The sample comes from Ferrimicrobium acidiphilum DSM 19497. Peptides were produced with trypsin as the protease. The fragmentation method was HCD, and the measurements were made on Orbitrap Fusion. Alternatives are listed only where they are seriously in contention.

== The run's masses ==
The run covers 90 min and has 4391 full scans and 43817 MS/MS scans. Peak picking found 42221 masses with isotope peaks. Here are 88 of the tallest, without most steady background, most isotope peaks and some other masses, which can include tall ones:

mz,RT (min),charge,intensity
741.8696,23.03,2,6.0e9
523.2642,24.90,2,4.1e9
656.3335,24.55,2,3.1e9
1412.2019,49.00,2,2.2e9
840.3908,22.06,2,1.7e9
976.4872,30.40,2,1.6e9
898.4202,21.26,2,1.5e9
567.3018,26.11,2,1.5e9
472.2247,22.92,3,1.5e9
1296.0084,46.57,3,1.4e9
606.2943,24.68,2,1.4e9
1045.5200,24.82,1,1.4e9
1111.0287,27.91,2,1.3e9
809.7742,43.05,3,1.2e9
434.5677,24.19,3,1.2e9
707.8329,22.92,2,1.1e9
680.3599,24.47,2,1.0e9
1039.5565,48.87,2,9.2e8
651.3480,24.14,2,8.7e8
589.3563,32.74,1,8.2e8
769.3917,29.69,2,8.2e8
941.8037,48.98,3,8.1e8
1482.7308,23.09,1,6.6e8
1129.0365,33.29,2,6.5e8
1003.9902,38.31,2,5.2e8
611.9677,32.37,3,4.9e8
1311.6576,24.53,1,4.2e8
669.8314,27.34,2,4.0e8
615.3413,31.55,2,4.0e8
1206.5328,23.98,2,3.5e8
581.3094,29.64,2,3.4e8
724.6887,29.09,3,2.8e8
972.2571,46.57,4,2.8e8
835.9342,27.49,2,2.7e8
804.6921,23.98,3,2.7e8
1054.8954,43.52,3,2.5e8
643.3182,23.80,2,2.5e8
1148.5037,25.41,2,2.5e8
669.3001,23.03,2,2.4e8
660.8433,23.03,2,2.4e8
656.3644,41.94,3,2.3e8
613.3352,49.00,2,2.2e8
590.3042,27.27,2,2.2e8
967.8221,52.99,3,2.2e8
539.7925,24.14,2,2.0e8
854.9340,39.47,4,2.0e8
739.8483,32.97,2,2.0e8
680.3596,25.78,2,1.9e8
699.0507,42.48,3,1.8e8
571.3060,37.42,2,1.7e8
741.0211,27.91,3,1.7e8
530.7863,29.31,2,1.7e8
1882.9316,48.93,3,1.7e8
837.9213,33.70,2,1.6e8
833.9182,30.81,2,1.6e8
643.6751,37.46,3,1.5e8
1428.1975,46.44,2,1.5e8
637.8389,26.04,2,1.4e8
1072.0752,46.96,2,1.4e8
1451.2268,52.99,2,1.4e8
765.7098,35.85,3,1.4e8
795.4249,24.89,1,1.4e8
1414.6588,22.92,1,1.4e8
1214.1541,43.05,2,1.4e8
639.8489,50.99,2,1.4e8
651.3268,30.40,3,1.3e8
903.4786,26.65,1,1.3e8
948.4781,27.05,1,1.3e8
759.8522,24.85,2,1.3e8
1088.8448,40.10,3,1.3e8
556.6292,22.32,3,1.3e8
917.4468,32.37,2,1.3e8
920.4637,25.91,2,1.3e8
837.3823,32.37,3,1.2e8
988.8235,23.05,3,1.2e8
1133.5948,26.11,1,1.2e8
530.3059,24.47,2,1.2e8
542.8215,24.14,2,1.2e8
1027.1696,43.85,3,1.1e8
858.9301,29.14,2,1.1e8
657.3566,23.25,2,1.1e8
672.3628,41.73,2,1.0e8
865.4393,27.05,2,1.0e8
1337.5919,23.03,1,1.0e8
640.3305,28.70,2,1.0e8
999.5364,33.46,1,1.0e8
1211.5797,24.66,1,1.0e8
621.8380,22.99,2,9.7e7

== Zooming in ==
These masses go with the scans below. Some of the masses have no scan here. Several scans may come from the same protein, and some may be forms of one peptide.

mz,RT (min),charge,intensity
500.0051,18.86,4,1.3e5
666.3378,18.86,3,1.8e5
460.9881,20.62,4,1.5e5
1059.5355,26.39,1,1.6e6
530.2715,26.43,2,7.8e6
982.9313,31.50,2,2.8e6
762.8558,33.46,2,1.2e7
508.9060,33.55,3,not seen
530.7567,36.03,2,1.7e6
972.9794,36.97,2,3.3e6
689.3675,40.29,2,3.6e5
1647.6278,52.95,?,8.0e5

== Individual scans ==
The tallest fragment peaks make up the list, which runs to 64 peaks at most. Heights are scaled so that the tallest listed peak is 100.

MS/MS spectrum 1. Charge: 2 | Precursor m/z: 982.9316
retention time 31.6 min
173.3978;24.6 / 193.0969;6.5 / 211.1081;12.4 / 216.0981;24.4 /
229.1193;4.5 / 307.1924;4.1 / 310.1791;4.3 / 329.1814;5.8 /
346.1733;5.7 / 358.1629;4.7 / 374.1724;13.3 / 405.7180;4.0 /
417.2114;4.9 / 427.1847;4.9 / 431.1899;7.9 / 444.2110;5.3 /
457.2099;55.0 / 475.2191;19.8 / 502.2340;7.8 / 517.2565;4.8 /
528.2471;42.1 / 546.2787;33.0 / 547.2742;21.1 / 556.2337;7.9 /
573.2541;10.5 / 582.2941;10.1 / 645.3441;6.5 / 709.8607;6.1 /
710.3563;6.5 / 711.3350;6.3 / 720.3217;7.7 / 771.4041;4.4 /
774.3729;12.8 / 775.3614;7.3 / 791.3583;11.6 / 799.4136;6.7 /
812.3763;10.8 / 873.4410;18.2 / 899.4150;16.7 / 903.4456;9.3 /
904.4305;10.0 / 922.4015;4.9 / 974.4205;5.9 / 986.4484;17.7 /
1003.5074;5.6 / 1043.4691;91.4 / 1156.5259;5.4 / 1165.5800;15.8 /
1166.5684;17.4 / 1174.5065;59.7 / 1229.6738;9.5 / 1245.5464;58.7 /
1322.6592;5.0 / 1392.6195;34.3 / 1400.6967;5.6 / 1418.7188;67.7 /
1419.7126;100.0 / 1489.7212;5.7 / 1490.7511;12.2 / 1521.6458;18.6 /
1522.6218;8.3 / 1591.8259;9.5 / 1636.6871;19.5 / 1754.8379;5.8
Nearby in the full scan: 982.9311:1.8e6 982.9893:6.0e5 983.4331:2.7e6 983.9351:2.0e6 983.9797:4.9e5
Peak assignments: {"y2": 310.1791, "y5": 582.2941, "y6": 711.3350, "y7": 812.3763, "y8": 899.4150, "y9": 986.4484, "y10": 1043.4691, "y11": 1174.5065, "y12": 1245.5464, "y13": 1392.6195, "y14": 1521.6458, "y15": 1636.6871, "b2": 216.0981, "b3": 329.1814, "b4": 444.2110, "b5": 573.2541, "b6": 720.3217, "b7": 791.3583, "b8": 922.4015, "b4-NH3": 427.1847, "b5-NH3": 556.2337, "p-NH3++": 974.4205, "internal LD": 229.1193, "internal LDE": 358.1629}
Assignment: TNLDEFAMGSSTENSAYK
Match probability: 99%

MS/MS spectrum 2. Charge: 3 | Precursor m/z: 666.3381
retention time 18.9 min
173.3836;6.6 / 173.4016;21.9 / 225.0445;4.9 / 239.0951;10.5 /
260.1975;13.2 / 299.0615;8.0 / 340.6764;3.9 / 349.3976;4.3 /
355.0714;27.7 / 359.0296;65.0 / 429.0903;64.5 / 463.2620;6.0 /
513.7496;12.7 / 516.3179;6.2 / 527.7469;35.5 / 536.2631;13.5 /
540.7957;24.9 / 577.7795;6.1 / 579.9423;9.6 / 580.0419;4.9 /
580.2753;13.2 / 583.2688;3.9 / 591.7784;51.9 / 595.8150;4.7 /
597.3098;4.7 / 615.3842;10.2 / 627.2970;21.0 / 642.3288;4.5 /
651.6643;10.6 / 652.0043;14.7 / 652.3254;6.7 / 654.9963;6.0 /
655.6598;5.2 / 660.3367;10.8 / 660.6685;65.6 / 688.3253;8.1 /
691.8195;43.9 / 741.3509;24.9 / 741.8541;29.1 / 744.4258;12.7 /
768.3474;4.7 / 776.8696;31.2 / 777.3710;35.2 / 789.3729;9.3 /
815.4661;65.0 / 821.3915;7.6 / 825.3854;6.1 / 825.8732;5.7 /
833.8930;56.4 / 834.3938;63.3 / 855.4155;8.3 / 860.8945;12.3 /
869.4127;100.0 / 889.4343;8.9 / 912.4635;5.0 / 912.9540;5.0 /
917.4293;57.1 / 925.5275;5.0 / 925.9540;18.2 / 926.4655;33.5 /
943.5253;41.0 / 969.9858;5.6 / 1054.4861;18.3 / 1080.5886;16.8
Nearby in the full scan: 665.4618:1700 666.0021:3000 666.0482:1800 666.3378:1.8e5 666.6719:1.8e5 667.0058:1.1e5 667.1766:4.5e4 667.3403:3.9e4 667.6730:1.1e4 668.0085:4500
Peak assignments: {"y2": 260.1975, "y5": 516.3179, "y6": 615.3842, "y7": 744.4258, "y8": 815.4661, "y9": 943.5253, "y10": 1080.5886, "y10++": 540.7957, "b6": 688.3253, "b7": 789.3729, "b8": 917.4293, "b9": 1054.4861, "b9++": 527.7469, "b10++": 591.7784, "b11++": 627.2970, "b12++": 691.8195, "b13++": 741.3509, "b14++": 776.8696, "b15++": 833.8930, "b16++": 869.4127, "b17++": 925.9540, "y9-H2O++": 463.2620, "y11-H2O++": 595.8150, "b10-NH3++": 583.2688, "b15-NH3++": 825.3854, "b16-NH3++": 860.8945, "a8": 889.4343, "p-H2O+++": 660.3367, "p-NH3+++": 660.6685, "b13++ isotope": 741.8541, "b14++ isotope": 777.3710, "b15++ isotope": 834.3938}
Assignment: RVTGNC(cam)TQHQAEVANAIK
Match probability: 99%

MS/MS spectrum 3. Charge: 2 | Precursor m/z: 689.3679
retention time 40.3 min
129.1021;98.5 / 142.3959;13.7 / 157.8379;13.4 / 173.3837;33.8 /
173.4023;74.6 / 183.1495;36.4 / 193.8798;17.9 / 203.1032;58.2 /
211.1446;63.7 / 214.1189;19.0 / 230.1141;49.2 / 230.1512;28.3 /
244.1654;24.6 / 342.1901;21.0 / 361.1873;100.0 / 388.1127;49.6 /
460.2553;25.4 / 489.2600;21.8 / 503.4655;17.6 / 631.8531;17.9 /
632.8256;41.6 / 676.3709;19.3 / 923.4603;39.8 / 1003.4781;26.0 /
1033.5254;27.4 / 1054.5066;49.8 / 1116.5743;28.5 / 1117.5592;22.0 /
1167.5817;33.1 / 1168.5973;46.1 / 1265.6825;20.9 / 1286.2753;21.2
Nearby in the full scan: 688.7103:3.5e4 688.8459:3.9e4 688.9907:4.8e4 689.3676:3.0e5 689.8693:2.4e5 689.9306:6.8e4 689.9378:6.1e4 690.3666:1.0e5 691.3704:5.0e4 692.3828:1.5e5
Peak assignments: {"y2": 244.1654, "y8": 923.4603, "y9": 1054.5066, "y10": 1167.5817, "y11++": 632.8256, "b2": 211.1446, "b9": 1033.5254, "a2": 183.1495}
Assignment: LPLMFSLC(cam)ATKP
Match probability: 99%

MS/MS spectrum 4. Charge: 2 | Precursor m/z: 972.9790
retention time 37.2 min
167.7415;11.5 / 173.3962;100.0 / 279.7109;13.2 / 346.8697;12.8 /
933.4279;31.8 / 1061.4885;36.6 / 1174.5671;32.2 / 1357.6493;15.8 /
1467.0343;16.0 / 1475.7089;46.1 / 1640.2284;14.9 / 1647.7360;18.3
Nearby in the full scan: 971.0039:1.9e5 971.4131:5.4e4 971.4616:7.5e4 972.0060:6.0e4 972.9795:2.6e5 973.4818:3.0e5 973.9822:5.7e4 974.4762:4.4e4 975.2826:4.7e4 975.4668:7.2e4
Peak assignments: {"y9": 933.4279, "y10": 1061.4885, "y11": 1174.5671, "y14": 1475.7089, "y13-NH3": 1357.6493}
Assignment: VAEGITEALQDAEADSAVR
Match probability: 60%

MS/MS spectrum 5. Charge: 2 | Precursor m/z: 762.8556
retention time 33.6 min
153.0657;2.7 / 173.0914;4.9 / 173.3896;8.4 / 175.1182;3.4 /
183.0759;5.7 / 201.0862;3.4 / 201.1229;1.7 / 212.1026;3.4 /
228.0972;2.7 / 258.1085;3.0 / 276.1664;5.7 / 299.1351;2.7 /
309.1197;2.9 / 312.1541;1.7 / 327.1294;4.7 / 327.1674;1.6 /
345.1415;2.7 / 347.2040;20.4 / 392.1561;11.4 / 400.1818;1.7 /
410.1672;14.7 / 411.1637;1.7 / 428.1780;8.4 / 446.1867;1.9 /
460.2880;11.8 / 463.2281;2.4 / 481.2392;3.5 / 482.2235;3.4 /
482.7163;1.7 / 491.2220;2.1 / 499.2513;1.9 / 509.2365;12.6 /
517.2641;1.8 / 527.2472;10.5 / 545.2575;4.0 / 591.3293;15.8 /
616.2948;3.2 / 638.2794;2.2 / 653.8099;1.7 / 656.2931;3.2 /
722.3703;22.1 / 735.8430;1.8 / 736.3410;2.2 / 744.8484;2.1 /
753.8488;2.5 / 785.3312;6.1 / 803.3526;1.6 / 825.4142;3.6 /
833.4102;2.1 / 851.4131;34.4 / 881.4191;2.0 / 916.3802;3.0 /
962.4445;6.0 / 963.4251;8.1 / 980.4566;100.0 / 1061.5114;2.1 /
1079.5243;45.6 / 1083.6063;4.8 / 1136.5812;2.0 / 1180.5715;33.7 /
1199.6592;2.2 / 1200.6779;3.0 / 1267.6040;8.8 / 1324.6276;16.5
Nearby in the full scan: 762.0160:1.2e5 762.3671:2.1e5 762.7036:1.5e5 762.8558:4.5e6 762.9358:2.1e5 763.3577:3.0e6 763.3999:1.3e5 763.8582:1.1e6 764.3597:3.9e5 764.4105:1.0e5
Peak assignments: {"y1": 175.1182, "y2": 276.1664, "y3": 347.2040, "y4": 460.2880, "y5": 591.3293, "y6": 722.3703, "y7": 851.4131, "y8": 980.4566, "y9": 1079.5243, "y10": 1180.5715, "y11": 1267.6040, "y12": 1324.6276, "b2": 201.0862, "b3": 258.1085, "b4": 345.1415, "b5": 446.1867, "b6": 545.2575, "y7-H2O": 833.4102, "y8-H2O": 962.4445, "y8-NH3": 963.4251, "y9-H2O": 1061.5114, "y12-H2O++": 653.8099, "b2-H2O": 183.0759, "b4-H2O": 327.1294, "b5-H2O": 428.1780, "b6-H2O": 527.2472, "b7-H2O": 656.2931, "b8-H2O": 785.3312, "b9-H2O": 916.3802, "a2": 173.0914, "a6": 517.2641, "p-H2O++": 753.8488, "internal TV": 201.1229}
Assignment: EAGSTVEEMMIATR
Match probability: 99%

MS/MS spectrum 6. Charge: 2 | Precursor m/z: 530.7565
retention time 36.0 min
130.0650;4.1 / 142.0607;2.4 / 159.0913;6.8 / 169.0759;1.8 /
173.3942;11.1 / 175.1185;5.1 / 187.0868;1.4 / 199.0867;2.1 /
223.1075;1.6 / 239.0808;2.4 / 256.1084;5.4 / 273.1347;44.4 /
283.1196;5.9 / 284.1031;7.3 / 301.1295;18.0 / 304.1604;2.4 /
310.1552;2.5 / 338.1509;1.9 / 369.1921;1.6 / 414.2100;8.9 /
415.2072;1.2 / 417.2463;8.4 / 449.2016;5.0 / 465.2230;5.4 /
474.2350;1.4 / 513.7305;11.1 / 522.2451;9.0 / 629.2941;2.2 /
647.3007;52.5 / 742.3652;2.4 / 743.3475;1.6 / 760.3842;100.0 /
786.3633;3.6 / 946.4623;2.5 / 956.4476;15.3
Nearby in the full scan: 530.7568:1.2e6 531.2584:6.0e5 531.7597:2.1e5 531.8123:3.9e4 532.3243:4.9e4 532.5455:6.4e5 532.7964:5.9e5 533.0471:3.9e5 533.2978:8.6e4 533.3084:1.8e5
Peak assignments: {"y1": 175.1185, "y2": 304.1604, "y3": 417.2463, "y5": 647.3007, "y6": 760.3842, "y7": 946.4623, "b2": 301.1295, "b3": 414.2100, "y5-H2O": 629.2941, "y6-H2O": 742.3652, "y6-NH3": 743.3475, "y7-NH3++": 465.2230, "b2-H2O": 283.1196, "b2-NH3": 284.1031, "a2": 273.1347, "p-NH3++": 522.2451, "imm(W)": 159.0913}
Assignment: NWLDDIER
Match probability: 99%

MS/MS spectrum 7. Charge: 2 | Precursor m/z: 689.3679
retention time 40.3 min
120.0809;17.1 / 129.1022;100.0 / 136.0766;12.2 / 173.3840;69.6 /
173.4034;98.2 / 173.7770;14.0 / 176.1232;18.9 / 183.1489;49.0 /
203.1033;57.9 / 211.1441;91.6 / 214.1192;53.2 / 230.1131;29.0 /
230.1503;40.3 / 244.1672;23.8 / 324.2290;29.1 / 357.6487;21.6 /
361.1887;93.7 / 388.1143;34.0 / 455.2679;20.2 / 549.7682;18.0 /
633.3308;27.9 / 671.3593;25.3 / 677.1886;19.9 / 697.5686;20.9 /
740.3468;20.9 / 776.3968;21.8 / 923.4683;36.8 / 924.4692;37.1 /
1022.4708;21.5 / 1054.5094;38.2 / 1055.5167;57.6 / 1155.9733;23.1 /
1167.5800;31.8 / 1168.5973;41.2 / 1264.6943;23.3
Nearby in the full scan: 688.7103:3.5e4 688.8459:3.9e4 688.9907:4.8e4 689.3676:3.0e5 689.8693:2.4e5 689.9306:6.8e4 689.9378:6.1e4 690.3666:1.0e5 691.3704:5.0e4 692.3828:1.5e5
The same precursor as scan 3 and at about the same time. Shared peaks include that scan's b2, y2, y8, y9 and y10.
Peak assignments: {"y2": 244.1672, "y7": 776.3968, "y8": 923.4683, "y9": 1054.5094, "y10": 1167.5800, "b2": 211.1441, "b3": 324.2290, "b4": 455.2679, "b6-H2O": 671.3593, "a2": 183.1489, "imm(F)": 120.0809, "y8 isotope": 924.4692}
Assignment: LPLMFSLC(cam)ATKP
Match probability: 90%

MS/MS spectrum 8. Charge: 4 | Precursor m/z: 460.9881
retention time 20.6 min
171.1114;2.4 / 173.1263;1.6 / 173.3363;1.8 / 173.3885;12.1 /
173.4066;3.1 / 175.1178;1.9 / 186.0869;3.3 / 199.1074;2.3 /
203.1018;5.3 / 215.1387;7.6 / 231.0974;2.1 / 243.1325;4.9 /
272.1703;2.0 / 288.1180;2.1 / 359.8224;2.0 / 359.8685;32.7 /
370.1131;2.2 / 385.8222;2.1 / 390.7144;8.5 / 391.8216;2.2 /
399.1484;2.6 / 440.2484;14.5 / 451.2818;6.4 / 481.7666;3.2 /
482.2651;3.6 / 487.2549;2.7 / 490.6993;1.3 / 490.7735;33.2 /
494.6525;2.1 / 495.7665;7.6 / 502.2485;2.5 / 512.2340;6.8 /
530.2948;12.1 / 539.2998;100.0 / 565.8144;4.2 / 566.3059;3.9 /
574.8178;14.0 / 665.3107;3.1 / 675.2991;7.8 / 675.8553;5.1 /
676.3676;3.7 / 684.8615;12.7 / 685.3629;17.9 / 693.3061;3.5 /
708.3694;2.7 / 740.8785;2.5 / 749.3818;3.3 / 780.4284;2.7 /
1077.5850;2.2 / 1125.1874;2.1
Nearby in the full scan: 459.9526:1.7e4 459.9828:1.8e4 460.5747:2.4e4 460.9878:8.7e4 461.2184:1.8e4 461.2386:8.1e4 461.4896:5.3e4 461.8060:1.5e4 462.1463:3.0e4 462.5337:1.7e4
Peak assignments: {"y1": 175.1178, "y2": 272.1703, "y6": 780.4284, "y6++": 390.7144, "y7++": 440.2484, "y8++": 490.7735, "y9": 1077.5850, "y9++": 539.2998, "y9+++": 359.8685, "y10++": 574.8178, "y12++": 684.8615, "y13++": 749.3818, "b2": 243.1325, "b6": 693.3061, "y5-NH3": 676.3676, "y8-H2O++": 481.7666, "y8-NH3++": 482.2651, "y9-H2O++": 530.2948, "y10-H2O++": 565.8144, "y10-NH3++": 566.3059, "y12-H2O++": 675.8553, "y13-NH3++": 740.8785, "b5-H2O": 512.2340, "b6-H2O": 675.2991, "a2": 215.1387, "a6": 665.3107, "internal PT-CO": 171.1114, "internal PT": 199.1074, "internal ET-CO": 203.1018, "internal ET": 231.0974, "internal TEG": 288.1180, "y12++ isotope": 685.3629}
Assignment: LETEGYAPTVSHQRPR
Match probability: 99%

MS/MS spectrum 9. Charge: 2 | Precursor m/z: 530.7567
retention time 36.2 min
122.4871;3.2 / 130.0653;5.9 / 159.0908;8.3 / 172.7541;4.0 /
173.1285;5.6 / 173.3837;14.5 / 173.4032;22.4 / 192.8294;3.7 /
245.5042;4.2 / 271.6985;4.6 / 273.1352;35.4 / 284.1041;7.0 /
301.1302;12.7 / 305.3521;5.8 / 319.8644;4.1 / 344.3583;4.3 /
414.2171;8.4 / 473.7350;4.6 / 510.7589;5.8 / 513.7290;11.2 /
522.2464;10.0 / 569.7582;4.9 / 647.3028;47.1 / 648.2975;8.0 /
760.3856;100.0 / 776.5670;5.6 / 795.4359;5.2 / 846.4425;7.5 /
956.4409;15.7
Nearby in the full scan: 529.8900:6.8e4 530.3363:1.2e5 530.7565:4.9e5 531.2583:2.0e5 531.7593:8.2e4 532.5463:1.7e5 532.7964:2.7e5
Same precursor as scan 6 and at about the same time. The peaks in common include scan 6's b2, b3, y5 and y6.
Peak assignments: {"y5": 647.3028, "y6": 760.3856, "y7++": 473.7350, "b2": 301.1302, "b3": 414.2171, "b2-NH3": 284.1041, "a2": 273.1352, "p-NH3++": 522.2464, "imm(W)": 159.0908}
Assignment: NWLDDIER
Match probability: 55%

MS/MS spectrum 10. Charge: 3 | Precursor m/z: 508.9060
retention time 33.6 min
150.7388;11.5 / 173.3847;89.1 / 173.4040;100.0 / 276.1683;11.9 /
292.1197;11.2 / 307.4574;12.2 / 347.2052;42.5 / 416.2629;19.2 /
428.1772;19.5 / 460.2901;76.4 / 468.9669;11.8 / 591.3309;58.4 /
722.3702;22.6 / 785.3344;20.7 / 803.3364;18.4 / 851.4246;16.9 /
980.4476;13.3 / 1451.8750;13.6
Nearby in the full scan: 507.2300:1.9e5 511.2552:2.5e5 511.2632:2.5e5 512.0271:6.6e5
The same neutral mass as scan 5, at another charge and at about the same time. The peaks in common include that scan's y2, y3, y4, y5, y6, y7 and y8.
Peak assignments: {"y2": 276.1683, "y3": 347.2052, "y4": 460.2901, "y5": 591.3309, "y6": 722.3702, "y7": 851.4246, "y8": 980.4476, "b8": 803.3364, "b5-H2O": 428.1772, "b8-H2O": 785.3344}
Assignment: EAGSTVEEMMIATR
Match probability: 99%

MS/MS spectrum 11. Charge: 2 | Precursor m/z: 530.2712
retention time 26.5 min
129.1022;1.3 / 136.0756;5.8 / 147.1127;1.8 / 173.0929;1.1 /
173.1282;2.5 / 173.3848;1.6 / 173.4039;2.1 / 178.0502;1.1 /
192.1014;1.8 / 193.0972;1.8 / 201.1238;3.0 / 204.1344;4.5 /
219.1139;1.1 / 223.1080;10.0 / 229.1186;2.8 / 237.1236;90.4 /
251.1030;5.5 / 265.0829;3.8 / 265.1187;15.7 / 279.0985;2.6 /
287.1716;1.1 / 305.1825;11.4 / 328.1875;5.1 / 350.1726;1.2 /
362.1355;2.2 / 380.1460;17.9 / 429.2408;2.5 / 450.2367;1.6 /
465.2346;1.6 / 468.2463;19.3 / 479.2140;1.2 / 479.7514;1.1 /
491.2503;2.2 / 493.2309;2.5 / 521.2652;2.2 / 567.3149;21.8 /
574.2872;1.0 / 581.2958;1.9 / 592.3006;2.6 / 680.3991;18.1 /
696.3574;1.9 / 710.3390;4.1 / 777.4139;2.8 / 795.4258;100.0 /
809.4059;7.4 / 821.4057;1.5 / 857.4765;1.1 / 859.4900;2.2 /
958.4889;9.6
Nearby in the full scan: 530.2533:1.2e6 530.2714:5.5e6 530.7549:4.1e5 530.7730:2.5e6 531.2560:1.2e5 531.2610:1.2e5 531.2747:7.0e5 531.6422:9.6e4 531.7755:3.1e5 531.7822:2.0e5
Peak assignments: {"y1": 147.1127, "y2": 204.1344, "y3": 305.1825, "y4": 468.2463, "y5": 567.3149, "y6": 680.3991, "y7": 795.4258, "y8": 958.4889, "y8++": 479.7514, "b2": 265.1187, "b3": 380.1460, "b4": 493.2309, "b5": 592.3006, "y1-H2O": 129.1022, "y3-H2O": 287.1716, "y4-H2O": 450.2367, "y7-H2O": 777.4139, "b3-H2O": 362.1355, "b5-H2O": 574.2872, "a2": 237.1236, "a4": 465.2346, "p-H2O++": 521.2652, "internal DI-CO": 201.1238, "internal DI": 229.1186, "internal YD-CO": 251.1030, "internal YD": 279.0985, "internal DIV": 328.1875, "internal YDIV": 491.2503, "imm(Y)": 136.0756}
Assignment: TYDIVYTGK
Match probability: 99%

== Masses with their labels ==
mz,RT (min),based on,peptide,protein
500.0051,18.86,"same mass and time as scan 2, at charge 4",RVTGNC(cam)TQHQAEVANAIK,rpsR
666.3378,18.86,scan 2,RVTGNC(cam)TQHQAEVANAIK,rpsR
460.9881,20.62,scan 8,LETEGYAPTVSHQRPR,relA
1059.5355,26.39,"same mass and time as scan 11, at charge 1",TYDIVYTGK,ubiG2
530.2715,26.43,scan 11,TYDIVYTGK,ubiG2
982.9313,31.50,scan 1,TNLDEFAMGSSTENSAYK,gatA1
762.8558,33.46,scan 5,EAGSTVEEMMIATR,gatA1
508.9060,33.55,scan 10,EAGSTVEEMMIATR,gatA1
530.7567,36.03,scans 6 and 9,NWLDDIER,ubiG2
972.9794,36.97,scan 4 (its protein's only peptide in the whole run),VAEGITEALQDAEADSAVR (uncertain),"caiD, if the peptide is right (rests on one peptide)"
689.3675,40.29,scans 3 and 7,LPLMFSLC(cam)ATKP,ubiG2
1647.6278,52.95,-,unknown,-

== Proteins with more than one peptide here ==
- Scans 1, 5 and 10: 2 peptides of Glutamyl-tRNA(Gln) amidotransferase subunit A (gatA1, A0A0D8FW34). These scans cover residues 124-141 and 334-347 of its 478 residues.
- Scans 3, 6, 7 and 11: 3 peptides of Ubiquinone biosynthesis O-methyltransferase (ubiG2, A0A0D8FUY8). These scans cover residues 117-125, 129-136 and 258-269 of its 269 residues. Scan 9 may belong here too.